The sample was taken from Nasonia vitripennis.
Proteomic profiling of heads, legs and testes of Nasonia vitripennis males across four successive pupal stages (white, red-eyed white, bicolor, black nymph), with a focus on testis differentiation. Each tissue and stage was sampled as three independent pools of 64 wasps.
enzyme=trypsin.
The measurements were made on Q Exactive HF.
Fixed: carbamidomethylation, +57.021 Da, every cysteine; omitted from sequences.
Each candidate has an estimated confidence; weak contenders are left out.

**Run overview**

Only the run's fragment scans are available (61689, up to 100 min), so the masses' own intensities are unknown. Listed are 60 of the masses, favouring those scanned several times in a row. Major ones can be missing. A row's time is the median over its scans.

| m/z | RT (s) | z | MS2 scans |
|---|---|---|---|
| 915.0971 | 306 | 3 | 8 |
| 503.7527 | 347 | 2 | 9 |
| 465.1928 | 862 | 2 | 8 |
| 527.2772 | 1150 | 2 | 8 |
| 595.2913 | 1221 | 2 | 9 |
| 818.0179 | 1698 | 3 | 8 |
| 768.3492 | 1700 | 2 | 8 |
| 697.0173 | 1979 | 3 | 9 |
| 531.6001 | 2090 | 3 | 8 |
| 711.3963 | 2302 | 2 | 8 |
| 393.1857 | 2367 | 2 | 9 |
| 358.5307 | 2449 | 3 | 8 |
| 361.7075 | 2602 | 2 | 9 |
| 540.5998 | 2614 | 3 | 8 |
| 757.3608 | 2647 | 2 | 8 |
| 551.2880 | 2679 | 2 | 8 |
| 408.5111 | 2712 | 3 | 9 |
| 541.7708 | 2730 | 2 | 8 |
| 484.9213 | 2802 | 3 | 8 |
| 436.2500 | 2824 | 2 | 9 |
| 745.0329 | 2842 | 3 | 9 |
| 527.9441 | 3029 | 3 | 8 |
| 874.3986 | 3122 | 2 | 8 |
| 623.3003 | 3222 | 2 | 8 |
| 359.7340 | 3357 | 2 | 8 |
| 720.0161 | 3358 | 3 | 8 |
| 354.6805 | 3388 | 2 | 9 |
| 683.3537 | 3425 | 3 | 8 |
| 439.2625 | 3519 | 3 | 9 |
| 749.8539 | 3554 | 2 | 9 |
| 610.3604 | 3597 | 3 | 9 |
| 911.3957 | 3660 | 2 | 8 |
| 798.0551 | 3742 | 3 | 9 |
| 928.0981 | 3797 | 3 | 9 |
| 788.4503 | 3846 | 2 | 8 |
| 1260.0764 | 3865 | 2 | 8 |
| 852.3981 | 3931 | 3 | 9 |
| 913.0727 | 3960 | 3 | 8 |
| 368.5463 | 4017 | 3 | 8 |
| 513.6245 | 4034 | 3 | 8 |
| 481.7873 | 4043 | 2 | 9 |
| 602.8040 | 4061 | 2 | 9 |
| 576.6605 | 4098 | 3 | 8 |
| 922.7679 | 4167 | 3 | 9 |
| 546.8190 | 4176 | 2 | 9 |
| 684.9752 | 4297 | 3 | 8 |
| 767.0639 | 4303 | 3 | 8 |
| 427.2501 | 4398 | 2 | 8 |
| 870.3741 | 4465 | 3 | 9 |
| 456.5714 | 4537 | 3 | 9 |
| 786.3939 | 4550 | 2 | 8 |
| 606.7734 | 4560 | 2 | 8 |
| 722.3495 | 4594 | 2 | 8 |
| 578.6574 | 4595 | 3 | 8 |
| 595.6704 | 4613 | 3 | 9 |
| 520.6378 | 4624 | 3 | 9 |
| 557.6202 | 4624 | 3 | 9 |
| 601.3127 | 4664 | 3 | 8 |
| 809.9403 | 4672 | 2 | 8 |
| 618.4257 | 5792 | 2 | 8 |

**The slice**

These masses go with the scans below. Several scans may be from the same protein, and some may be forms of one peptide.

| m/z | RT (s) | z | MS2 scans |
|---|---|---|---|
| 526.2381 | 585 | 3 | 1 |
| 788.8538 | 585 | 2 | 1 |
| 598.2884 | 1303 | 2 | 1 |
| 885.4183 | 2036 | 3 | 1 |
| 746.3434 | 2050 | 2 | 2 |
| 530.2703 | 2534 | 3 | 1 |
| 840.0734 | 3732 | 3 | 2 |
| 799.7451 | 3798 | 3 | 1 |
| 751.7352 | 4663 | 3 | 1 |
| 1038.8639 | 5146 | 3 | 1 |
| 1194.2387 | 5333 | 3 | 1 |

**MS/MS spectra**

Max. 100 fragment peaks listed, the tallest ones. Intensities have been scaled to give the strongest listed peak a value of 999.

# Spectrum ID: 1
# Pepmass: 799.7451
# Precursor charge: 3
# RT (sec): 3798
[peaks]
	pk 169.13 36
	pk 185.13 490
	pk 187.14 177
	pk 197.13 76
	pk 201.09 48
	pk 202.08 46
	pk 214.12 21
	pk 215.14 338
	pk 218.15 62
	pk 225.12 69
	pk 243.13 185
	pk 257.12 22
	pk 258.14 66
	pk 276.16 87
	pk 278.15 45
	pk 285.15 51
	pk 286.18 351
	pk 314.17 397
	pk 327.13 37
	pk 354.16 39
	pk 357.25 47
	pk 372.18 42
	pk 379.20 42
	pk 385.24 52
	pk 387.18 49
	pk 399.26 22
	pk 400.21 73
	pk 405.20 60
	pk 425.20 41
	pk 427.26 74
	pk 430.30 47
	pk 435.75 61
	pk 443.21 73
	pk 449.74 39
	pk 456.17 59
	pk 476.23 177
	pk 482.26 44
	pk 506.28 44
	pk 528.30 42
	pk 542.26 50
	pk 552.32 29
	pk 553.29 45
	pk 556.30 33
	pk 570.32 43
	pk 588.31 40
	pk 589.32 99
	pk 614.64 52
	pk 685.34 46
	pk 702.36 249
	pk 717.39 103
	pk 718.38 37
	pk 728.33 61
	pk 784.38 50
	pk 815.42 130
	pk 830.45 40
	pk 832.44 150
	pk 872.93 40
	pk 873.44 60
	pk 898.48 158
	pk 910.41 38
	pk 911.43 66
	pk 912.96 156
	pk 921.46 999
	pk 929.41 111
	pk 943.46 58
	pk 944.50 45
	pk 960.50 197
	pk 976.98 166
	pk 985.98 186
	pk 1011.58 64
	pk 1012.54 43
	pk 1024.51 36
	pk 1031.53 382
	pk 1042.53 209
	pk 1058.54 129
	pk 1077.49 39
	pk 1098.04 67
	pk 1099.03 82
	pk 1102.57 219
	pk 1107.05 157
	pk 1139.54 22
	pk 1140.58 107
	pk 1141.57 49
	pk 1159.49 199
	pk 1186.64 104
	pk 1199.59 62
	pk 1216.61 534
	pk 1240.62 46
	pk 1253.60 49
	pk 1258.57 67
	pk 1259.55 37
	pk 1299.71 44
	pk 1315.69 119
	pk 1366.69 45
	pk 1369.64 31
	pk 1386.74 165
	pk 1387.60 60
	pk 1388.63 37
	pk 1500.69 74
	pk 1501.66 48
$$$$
Fragment ions: 276.16 y2, 405.20 y3, 476.23 y4, 589.32 y5, 830.45 y7, 944.50 y8, 1058.54 y9, 1186.64 y10, 1299.71 y11, 1386.74 y12, 815.42 y14++, 872.93 y15++, 921.46 y16++, 985.98 y17++, 1042.53 y18++, 1107.05 y19++, 185.13 b2, 314.17 b3, 427.26 b4, 556.30 b5, 784.38 b14++, 258.14 y2-H2O, 387.18 y3-H2O, 912.96 y16-NH3++, 976.98 y17-H2O++, 1098.04 y19-H2O++, 286.18 a3, 399.26 a4, 201.09 int. AE, 215.14 int. LE-CO, 225.12 int. LE-H2O, 243.13 int. LE, 327.13 int. PDN, 354.16 int. ELE-H2O, 372.18 int. ELE, 443.21 int. IAEE, 456.17 int. EPDN, 873.44 y15++ 13C
Putative peptide: ALELEPDNESLKNNLQIAEEK
Conf.: 0.99
Protein: SGTA homodimerisation domain-containing protein (A0A7M7R4I9)

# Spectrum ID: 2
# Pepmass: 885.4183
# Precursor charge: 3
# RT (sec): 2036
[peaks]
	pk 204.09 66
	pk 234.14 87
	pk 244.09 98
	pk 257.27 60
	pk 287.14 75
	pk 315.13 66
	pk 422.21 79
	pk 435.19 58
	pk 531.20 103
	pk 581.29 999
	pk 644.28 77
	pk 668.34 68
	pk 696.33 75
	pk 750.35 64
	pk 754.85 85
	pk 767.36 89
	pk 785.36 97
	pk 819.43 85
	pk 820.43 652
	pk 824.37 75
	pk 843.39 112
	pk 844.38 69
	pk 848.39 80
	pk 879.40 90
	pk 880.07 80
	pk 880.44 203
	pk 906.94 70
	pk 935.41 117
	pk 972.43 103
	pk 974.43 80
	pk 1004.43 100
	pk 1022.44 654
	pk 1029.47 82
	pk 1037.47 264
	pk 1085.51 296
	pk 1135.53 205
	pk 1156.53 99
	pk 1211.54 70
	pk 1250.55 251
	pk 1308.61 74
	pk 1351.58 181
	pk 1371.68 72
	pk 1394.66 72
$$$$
Fragment ions: 234.14 y2, 581.29 y5, 843.39 y7, 972.43 y8, 1085.51 y9, 1156.53 y10, 422.21 b4, 696.33 b6, 767.36 b7, 880.44 b8, 785.36 b14++, 1037.47 b18++, 750.35 b7-NH3, 879.40 precursor-H2O+++, 435.19 int. PSYS
Putative peptide: IGNHHHAIKDCNTALEFDPSYSK
Conf.: 0.90
Protein: SGTA homodimerisation domain-containing protein (A0A7M7R4I9)

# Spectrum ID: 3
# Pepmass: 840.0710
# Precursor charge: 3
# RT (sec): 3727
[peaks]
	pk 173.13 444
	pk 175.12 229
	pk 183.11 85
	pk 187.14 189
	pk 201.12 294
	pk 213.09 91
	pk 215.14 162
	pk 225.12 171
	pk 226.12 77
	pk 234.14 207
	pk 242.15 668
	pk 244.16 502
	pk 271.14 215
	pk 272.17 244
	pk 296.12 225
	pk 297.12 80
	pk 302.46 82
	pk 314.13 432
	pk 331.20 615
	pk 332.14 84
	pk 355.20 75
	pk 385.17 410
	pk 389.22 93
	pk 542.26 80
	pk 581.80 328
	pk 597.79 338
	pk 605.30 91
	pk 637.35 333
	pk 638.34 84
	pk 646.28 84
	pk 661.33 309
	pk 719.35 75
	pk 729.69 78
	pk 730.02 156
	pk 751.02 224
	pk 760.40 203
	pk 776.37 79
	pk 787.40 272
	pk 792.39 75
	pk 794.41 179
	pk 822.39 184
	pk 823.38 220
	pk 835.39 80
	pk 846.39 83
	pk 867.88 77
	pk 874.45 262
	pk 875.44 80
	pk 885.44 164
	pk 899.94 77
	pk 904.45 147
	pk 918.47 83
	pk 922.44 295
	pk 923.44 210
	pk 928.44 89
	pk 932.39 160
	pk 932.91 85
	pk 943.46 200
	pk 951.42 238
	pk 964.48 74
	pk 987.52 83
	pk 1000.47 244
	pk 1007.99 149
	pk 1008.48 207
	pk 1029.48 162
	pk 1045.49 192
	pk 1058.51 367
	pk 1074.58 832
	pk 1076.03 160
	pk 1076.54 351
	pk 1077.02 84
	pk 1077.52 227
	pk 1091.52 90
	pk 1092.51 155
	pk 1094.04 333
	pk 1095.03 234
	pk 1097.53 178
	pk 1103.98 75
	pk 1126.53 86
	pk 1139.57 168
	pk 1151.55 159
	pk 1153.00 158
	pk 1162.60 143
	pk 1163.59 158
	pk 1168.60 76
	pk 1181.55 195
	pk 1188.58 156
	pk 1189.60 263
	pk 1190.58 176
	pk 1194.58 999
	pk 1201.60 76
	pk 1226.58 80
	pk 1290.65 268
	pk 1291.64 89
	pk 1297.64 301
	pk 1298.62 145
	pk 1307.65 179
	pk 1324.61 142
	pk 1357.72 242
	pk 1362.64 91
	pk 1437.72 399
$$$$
Fragment ions: 244.16 y2, 885.44 y7, 1000.47 y8, 1097.53 y9, 1194.58 y10, 597.79 y10++, 1307.65 y11, 899.94 y15++, 943.46 y16++, 1007.99 y17++, 1058.51 y18++, 1094.04 y19++, 729.69 y19+++, 332.14 b3, 1324.61 b12, 355.20 y3-H2O, 1290.65 y11-NH3, 213.09 b2-H2O, 314.13 b3-H2O, 385.17 b4-H2O, 730.02 y19+++ 13C
Putative peptide: (ac)-TSTATESSEFKLPPDHEFVEPK
Conf.: 0.99
Protein: Serine/threonine-protein phosphatase 2A activator (100122668, A0A7M7G6L6)
Probable second peptide in the scan: TVCIEKDPTLGGTCLNVGCIPSK/3 at m/z 840.42, with 201.12 b2, 234.14 y2, 331.20 y3, 661.33 y6, 760.40 y7, 846.39 b7, 987.52 y9, 1362.64 y13

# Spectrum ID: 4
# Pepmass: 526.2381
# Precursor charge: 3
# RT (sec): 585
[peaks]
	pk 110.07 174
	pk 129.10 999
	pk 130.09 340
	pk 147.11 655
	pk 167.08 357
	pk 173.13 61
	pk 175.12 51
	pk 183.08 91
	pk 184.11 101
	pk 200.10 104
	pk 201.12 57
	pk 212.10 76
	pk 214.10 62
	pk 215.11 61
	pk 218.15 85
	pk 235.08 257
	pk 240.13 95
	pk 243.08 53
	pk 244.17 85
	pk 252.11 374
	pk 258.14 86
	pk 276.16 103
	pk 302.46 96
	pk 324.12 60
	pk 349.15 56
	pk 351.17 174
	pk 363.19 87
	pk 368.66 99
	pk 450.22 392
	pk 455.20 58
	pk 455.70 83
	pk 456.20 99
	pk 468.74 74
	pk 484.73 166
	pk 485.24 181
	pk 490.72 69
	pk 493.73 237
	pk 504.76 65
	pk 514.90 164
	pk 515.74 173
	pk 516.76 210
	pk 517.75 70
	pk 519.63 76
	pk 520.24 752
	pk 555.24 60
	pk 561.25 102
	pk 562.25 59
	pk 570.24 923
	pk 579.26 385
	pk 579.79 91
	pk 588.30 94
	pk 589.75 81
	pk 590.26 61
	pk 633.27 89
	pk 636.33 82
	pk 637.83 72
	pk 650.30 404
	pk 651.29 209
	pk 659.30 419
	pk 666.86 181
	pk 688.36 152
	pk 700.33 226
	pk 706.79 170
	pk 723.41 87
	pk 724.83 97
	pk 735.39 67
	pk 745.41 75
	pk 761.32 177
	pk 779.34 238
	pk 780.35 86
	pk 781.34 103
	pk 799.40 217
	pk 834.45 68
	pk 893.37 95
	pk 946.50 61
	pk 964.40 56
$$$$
Fragment ions: 147.11 y1, 276.16 y2, 363.19 y3, 450.22 y4, 579.26 y5, 650.30 y6, 779.34 y7, 893.37 y8, 659.30 y12++, 724.83 y13++, 651.29 b12++, 129.10 y1-H2O, 130.09 y1-NH3, 258.14 y2-H2O, 561.25 y5-H2O, 633.27 y6-NH3, 761.32 y7-H2O, 243.08 b2-NH3, 456.20 b4-NH3, 570.24 b5-NH3, 780.35 b7-H2O, 781.34 b7-NH3, 455.20 b8-H2O++, 455.70 b8-NH3++, 490.72 b9-H2O++, 555.24 b10-H2O++, 706.79 b13-H2O++, 520.24 precursor-H2O+++, 184.11 int. NP-CO, 212.10 int. NP
Putative peptide: QMGRNPNEAESSEK
Conf.: 0.99
Protein: SGTA homodimerisation domain-containing protein (A0A7M7R4I9)

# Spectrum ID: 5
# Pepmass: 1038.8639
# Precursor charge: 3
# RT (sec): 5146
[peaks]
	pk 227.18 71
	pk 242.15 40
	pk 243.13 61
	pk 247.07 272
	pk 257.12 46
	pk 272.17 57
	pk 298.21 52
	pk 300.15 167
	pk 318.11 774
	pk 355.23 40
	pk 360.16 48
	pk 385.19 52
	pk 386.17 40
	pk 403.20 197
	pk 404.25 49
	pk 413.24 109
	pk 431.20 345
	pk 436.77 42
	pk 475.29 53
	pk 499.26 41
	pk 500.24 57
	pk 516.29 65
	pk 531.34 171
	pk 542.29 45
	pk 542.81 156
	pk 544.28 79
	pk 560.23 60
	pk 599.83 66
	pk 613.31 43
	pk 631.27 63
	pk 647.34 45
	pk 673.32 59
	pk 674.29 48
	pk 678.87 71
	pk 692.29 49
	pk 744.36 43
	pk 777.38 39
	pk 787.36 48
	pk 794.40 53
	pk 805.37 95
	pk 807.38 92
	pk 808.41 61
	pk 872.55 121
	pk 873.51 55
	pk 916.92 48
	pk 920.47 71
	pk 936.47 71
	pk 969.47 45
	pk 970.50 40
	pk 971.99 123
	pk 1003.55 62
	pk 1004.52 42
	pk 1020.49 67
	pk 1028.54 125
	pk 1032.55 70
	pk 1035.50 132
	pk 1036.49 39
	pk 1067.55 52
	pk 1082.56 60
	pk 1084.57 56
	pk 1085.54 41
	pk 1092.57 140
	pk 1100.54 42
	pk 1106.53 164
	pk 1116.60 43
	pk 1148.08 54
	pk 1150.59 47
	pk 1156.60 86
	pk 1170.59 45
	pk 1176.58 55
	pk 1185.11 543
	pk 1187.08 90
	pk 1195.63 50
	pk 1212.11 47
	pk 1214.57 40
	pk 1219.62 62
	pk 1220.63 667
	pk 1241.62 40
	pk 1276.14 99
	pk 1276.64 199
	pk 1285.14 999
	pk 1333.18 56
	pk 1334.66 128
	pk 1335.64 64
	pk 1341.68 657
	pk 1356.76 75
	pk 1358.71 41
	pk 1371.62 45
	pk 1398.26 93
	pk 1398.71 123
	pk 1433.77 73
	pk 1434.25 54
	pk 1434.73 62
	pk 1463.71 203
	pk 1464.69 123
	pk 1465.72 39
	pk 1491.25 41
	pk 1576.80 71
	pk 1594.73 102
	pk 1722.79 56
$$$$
Fragment ions: 531.34 y4, 872.55 y7, 436.77 y7++, 542.81 y9++, 599.83 y10++, 678.87 y12++, 808.41 y14++, 936.47 y16++, 971.99 y17++, 1028.54 y18++, 1092.57 y19++, 1156.60 y20++, 1185.11 y21++, 1220.63 y22++, 1285.14 y23++, 1341.68 y24++, 1491.25 y27++, 247.07 b2, 318.11 b3, 431.20 b4, 544.28 b5, 673.32 b6, 744.36 b7, 1170.59 b11, 1241.62 b12, 1148.08 y20-NH3++, 1176.58 y21-NH3++, 1212.11 y22-NH3++, 1276.14 y23-H2O++, 1276.64 y23-NH3++, 1333.18 y24-NH3++, 403.20 a4, 516.29 a5, 227.18 int. LI, 242.15 int. QL, 243.13 int. IE, 257.12 int. QQ, 298.21 int. ALI, 300.15 int. DAL, 413.24 int. DALI
Putative peptide: MDALIEAGQQLAQQMQSANPDLIDSLRR selected as M+2
Conf.: 0.99
Protein: SGTA homodimerisation domain-containing protein (A0A7M7R4I9)

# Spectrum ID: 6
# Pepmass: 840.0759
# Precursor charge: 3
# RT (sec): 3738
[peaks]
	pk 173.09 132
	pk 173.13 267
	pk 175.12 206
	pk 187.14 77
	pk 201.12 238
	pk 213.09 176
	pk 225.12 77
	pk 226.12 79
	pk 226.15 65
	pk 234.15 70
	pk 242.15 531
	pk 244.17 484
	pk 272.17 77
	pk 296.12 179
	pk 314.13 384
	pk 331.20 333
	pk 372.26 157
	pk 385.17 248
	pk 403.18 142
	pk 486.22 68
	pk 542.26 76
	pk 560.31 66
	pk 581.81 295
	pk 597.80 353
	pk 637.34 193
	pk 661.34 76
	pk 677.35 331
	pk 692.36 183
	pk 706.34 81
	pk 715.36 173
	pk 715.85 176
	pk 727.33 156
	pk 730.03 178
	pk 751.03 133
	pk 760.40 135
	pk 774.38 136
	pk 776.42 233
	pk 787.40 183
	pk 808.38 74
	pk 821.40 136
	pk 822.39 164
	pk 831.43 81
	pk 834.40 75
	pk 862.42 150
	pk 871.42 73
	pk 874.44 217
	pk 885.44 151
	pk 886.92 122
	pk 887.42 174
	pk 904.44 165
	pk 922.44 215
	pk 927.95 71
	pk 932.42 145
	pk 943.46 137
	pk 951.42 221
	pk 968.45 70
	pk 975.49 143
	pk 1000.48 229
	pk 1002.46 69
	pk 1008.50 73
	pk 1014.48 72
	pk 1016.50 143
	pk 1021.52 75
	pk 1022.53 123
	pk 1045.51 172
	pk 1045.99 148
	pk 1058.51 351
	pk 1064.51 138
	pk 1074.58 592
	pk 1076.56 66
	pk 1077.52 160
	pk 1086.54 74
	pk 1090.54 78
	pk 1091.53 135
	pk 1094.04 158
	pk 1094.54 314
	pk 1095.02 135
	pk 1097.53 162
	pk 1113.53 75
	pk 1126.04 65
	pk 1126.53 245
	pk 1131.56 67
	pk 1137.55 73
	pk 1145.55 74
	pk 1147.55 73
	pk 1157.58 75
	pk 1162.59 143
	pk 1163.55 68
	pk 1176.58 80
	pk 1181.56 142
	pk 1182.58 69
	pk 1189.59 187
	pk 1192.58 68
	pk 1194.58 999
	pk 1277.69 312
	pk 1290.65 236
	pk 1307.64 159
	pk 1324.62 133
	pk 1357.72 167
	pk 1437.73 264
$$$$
Same precursor as scan 3 and at about the same time. Recurring here: that scan's y8, y9, y10, y10++, y11, y16++, y18++ and y19++.
Fragment ions: 244.17 y2, 885.44 y7, 1000.48 y8, 1097.53 y9, 1194.58 y10, 597.80 y10++, 1307.64 y11, 943.46 y16++, 1058.51 y18++, 1094.04 y19++, 403.18 b4, 1324.62 b12, 226.15 y2-H2O, 1176.58 y10-H2O, 1290.65 y11-NH3, 213.09 b2-H2O, 314.13 b3-H2O, 385.17 b4-H2O, 486.22 b5-H2O, 808.38 b15-H2O++, 1064.51 b19-H2O++, 834.40 precursor-NH3+++, 1094.54 y19++ 13C
Putative peptide: (ac)-TSTATESSEFKLPPDHEFVEPK
Conf.: 0.90
Protein: Serine/threonine-protein phosphatase 2A activator (100122668, A0A7M7G6L6)

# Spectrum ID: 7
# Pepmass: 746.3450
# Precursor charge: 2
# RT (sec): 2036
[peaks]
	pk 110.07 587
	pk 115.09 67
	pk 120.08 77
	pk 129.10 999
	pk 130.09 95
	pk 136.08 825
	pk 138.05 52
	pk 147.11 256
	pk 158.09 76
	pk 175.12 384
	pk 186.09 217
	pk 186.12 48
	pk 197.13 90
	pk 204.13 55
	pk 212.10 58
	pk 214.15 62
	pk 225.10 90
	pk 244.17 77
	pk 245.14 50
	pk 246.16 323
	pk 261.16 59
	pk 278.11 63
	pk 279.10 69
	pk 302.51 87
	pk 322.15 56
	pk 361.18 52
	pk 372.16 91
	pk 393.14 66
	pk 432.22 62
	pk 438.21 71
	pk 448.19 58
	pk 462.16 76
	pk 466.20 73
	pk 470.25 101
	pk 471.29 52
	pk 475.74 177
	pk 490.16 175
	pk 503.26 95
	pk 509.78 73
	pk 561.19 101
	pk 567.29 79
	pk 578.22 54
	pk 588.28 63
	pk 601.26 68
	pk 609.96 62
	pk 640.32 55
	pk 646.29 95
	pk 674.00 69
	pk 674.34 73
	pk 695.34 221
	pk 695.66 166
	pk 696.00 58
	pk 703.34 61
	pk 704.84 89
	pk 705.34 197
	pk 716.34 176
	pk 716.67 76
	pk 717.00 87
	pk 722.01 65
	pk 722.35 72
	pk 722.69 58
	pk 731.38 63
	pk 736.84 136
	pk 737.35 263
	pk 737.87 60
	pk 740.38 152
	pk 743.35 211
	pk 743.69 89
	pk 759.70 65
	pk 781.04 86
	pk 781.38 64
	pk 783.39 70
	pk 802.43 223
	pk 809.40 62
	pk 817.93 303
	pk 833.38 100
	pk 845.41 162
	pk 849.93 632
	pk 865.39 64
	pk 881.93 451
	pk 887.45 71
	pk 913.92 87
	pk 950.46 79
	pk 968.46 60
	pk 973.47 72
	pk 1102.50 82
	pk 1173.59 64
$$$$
Fragment ions: 175.12 y1, 246.16 y2, 361.18 y3, 432.22 y4, 503.26 y5, 845.41 y8, 973.47 y9, 1102.50 y10, 646.29 b5, 158.09 y1-NH3, 372.16 b3-NH3, 214.15 a2, 736.84 precursor-H2O++
Putative peptide: QLM(ox)EQDNLAADAR selected as M+1
Conf.: 0.90
Runners-up: Q(deam)LM(ox)EQDNLAADAR - 0.05
The 1 Da shift has two readings: isotope or deamidation.
Protein: SGTA homodimerisation domain-containing protein (A0A7M7R4I9)

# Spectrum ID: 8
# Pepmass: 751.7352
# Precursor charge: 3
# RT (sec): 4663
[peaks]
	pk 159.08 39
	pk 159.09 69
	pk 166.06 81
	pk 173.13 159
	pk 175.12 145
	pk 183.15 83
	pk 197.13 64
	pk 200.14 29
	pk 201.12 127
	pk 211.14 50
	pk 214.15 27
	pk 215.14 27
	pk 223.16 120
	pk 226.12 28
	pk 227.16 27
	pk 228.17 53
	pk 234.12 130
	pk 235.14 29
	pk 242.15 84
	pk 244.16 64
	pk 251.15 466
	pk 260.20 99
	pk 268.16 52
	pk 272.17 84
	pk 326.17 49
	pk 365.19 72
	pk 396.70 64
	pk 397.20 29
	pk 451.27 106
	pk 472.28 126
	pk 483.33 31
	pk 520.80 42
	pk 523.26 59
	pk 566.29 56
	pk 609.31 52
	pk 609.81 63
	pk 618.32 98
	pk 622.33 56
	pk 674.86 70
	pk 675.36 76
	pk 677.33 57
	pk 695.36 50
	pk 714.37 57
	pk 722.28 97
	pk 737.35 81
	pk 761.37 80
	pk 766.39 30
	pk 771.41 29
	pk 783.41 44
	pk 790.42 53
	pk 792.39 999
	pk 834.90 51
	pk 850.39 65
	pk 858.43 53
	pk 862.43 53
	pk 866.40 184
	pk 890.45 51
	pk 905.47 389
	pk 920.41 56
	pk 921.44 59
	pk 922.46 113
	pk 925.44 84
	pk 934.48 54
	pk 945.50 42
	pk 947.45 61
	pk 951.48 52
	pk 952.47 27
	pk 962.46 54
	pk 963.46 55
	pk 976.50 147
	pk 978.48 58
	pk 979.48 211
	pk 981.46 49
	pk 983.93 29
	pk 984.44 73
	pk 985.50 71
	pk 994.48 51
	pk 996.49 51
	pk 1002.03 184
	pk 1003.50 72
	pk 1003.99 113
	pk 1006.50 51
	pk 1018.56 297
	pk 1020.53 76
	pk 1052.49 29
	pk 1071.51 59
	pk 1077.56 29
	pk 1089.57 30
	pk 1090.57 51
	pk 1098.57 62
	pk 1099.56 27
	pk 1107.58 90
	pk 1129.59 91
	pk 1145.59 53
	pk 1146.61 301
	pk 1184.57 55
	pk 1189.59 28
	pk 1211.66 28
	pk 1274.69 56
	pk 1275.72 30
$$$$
Fragment ions: 175.12 y1, 451.27 y3, 566.29 y4, 792.39 y6, 396.70 y6++, 905.47 y7, 1018.56 y8, 1146.61 y9, 1274.69 y10, 1002.03 y17++, 251.15 b2, 365.19 b3, 523.26 b5, 622.33 b6, 737.35 b7, 866.40 b8, 979.48 b9, 1107.58 b10, 618.32 b11++, 674.86 b12++, 677.33 y5-H2O, 1129.59 y9-NH3, 962.46 b9-NH3, 1089.57 b10-H2O, 609.31 b11-H2O++, 609.81 b11-NH3++, 771.41 b14-NH3++, 223.16 a2, 951.48 a9, 159.08 int. SA, 183.15 int. IP-CO, 211.14 int. IP, 214.15 int. QI-CO, 242.15 int. QI, 483.33 int. LKQI, 675.36 b12++ 13C, 963.46 b9-NH3 13C
Putative peptide: LHNSAVDELKQIIPEDLYR
Conf.: 0.99
Protein: Serine/threonine-protein phosphatase 2A activator (100122668, A0A7M7G6L6)

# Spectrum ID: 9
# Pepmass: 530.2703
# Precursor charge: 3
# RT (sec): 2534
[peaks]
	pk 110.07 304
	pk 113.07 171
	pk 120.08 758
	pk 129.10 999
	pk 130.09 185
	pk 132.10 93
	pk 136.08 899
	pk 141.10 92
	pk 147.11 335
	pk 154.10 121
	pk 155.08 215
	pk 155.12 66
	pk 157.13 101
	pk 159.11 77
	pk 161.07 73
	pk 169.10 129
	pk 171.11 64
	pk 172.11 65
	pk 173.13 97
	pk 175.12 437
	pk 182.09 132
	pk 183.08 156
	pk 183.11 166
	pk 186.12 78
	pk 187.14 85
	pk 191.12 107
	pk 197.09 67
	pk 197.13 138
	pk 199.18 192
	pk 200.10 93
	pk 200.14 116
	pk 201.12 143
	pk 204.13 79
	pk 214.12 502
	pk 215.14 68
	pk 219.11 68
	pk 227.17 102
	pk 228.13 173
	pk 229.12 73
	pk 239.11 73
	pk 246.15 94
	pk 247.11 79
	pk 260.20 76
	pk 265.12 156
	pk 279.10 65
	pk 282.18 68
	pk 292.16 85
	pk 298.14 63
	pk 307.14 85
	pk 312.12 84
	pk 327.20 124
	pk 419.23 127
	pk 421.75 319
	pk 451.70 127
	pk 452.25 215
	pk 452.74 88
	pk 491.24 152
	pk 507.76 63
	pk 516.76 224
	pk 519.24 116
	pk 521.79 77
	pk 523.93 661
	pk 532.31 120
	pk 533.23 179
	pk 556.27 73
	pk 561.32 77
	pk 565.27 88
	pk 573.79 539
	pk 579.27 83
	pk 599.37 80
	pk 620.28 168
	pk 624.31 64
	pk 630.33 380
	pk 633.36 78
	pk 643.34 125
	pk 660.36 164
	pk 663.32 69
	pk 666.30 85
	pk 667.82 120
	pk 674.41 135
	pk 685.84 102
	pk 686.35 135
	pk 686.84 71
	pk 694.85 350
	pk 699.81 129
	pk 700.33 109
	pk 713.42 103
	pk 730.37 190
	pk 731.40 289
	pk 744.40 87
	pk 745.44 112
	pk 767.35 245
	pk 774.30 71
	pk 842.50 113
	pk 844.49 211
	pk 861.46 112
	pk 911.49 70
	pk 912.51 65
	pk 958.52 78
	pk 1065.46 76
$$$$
Fragment ions: nothing assigned
Putative peptide: no peptide assigned

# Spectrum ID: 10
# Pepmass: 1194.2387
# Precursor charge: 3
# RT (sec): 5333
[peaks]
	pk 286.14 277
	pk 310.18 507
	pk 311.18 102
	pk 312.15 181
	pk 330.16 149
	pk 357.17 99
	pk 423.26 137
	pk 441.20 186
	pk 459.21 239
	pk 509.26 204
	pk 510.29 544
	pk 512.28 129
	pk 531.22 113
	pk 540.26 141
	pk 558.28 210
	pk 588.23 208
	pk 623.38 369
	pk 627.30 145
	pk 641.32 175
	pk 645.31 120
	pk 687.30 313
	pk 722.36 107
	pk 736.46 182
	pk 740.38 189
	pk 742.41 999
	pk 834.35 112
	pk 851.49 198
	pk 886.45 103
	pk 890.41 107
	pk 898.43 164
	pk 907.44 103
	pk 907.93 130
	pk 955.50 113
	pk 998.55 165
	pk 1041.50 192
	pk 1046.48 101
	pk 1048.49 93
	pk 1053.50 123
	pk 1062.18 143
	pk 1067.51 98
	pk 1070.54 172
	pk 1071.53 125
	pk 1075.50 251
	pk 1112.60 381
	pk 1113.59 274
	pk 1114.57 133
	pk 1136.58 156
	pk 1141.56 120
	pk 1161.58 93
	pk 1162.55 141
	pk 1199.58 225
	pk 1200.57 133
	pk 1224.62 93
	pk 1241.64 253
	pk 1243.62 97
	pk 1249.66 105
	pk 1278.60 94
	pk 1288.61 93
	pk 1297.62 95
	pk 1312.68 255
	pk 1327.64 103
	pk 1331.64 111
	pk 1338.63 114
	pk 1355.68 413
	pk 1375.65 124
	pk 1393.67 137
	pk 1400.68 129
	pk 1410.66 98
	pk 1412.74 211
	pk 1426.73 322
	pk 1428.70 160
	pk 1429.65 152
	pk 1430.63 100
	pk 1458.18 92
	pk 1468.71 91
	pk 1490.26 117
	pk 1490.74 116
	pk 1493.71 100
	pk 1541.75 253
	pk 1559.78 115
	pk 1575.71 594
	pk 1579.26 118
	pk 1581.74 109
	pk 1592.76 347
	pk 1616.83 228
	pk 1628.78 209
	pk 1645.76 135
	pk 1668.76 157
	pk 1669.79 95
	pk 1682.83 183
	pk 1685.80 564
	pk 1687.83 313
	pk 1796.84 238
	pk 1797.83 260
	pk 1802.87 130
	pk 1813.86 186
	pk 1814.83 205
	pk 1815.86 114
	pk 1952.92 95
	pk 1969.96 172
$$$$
Fragment ions: 310.18 y2, 423.26 y3, 510.29 y4, 623.38 y5, 736.46 y6, 851.49 y7, 998.55 y8, 1112.60 y9, 1241.64 y10, 1355.68 y11, 1426.73 y12, 1541.75 y13, 1628.78 y14, 1685.80 y15, 1813.86 y16, 907.44 y16++, 1969.96 y18, 330.16 b3, 459.21 b4, 558.28 b5, 645.31 b6, 886.45 b8, 1046.48 b9, 1288.61 b11, 1375.65 b12, 1224.62 y10-NH3, 1668.76 y15-NH3, 1796.84 y16-NH3, 898.43 y16-H2O++, 1952.92 y18-NH3, 1338.63 y24-NH3++, 312.15 b3-H2O, 441.20 b4-H2O, 540.26 b5-H2O, 627.30 b6-H2O, 740.38 b7-H2O, 1141.56 b10-H2O, 1429.65 b13-NH3, 531.22 int. QCLE, 907.93 y16++ 13C
Putative peptide: ESLEVSIQCLESAYGVQGSDANENFDILSIYK selected as M+2
Conf.: 0.99
Protein: SGTA homodimerisation domain-containing protein (A0A7M7R4I9)

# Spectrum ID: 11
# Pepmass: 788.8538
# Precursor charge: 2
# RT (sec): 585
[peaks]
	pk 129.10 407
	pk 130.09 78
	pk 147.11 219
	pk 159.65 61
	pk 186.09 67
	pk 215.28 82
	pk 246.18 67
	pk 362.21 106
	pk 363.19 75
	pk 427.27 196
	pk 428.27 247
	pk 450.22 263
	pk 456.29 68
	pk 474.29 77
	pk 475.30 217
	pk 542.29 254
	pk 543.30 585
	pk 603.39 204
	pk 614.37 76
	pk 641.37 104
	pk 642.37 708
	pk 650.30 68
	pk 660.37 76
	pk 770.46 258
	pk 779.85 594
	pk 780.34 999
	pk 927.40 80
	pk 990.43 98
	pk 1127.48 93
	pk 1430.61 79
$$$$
The same neutral mass as scan 4, in a different charge state and at about the same time. Recurring here: that scan's y1, y3, y4 and y6.
Fragment ions: 147.11 y1, 363.19 y3, 450.22 y4, 650.30 y6, 990.43 y9, 927.40 b8, 1127.48 b10, 1430.61 b13, 129.10 y1-H2O, 130.09 y1-NH3, 779.85 precursor-H2O++, 780.34 precursor-NH3++
Putative peptide: QMGRNPNEAESSEK
Conf.: 0.90
Protein: SGTA homodimerisation domain-containing protein (A0A7M7R4I9)

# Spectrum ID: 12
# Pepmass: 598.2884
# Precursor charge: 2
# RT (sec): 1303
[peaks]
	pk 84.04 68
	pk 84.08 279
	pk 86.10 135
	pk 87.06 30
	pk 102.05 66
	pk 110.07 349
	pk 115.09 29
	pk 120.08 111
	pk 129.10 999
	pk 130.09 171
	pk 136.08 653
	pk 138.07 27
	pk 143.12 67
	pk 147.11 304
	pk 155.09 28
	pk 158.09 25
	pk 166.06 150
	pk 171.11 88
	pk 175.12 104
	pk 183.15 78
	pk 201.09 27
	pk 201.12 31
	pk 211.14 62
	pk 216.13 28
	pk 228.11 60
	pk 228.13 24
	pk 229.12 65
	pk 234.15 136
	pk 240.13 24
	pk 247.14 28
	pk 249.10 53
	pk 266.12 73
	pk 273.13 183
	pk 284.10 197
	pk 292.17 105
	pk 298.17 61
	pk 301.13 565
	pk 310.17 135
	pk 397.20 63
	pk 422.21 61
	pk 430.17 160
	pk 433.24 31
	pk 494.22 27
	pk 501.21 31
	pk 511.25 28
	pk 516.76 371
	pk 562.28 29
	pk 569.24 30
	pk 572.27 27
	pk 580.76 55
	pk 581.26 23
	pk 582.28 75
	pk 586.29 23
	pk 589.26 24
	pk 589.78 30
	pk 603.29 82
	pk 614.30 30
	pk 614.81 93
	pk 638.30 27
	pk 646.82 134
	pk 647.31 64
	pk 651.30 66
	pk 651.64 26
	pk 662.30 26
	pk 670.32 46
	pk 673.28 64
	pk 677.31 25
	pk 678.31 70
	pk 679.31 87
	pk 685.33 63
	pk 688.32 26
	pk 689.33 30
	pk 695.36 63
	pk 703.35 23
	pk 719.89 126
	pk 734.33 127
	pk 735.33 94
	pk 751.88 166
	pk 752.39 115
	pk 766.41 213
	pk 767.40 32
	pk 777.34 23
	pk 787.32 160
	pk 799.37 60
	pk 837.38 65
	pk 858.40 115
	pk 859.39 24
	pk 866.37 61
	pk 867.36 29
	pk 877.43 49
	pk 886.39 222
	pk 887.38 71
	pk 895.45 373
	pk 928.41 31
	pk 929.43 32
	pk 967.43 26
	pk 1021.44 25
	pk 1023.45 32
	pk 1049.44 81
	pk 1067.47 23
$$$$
Fragment ions: 147.11 y1, 234.15 y2, 397.20 y3, 511.25 y4, 582.28 y5, 695.36 y6, 766.41 y7, 895.45 y8, 516.76 y9++, 301.13 b2, 430.17 b3, 501.21 b4, 614.30 b5, 685.33 b6, 799.37 b7, 129.10 y1-H2O, 130.09 y1-NH3, 216.13 y2-H2O, 494.22 y4-NH3, 877.43 y8-H2O, 273.13 a2, 589.78 precursor-NH3++, 201.09 int. EA, 84.04 imm E-H2O, 84.08 imm K-NH3, 86.10 imm L/I, 87.06 imm N, 102.05 imm E, 110.07 imm H, 136.08 imm Y
Putative peptide: YHEALANYSK
Conf.: 0.99
Protein: SGTA homodimerisation domain-containing protein (A0A7M7R4I9)

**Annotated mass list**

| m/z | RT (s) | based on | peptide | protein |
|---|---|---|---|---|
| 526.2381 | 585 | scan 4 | QMGRNPNEAESSEK | SGTA homodimerisation domain-containing protein (A0A7M7R4I9) |
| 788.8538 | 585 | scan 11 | QMGRNPNEAESSEK | SGTA homodimerisation domain-containing protein (A0A7M7R4I9) |
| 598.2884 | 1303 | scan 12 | YHEALANYSK | SGTA homodimerisation domain-containing protein (A0A7M7R4I9) |
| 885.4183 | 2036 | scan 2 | IGNHHHAIKDCNTALEFDPSYSK | SGTA homodimerisation domain-containing protein (A0A7M7R4I9) |
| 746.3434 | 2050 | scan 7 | QLM(ox)EQDNLAADAR selected as M+1 | SGTA homodimerisation domain-containing protein (A0A7M7R4I9) |
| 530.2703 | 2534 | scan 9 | not assigned | - |
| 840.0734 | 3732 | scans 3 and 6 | (ac)-TSTATESSEFKLPPDHEFVEPK | Serine/threonine-protein phosphatase 2A activator (A0A7M7G6L6) |
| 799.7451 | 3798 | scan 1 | ALELEPDNESLKNNLQIAEEK | SGTA homodimerisation domain-containing protein (A0A7M7R4I9) |
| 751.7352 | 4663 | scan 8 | LHNSAVDELKQIIPEDLYR | Serine/threonine-protein phosphatase 2A activator (A0A7M7G6L6) |
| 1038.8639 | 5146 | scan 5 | MDALIEAGQQLAQQMQSANPDLIDSLRR selected as M+2 | SGTA homodimerisation domain-containing protein (A0A7M7R4I9) |
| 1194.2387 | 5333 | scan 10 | ESLEVSIQCLESAYGVQGSDANENFDILSIYK selected as M+2 | SGTA homodimerisation domain-containing protein (A0A7M7R4I9) |

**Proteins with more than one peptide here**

- Scans 1, 2, 4, 5, 7, 10, 11 and 12: 7 peptides of SGTA homodimerisation domain-containing protein (A0A7M7R4I9). These scans cover residues 16-60, 95-104, 126-148, 173-193 and 256-297 of its 297 residues.
- Scans 3, 6 and 8: 2 peptides of Serine/threonine-protein phosphatase 2A activator (100122668, A0A7M7G6L6). These scans cover residues 2-23 and 108-126 of its 337 residues.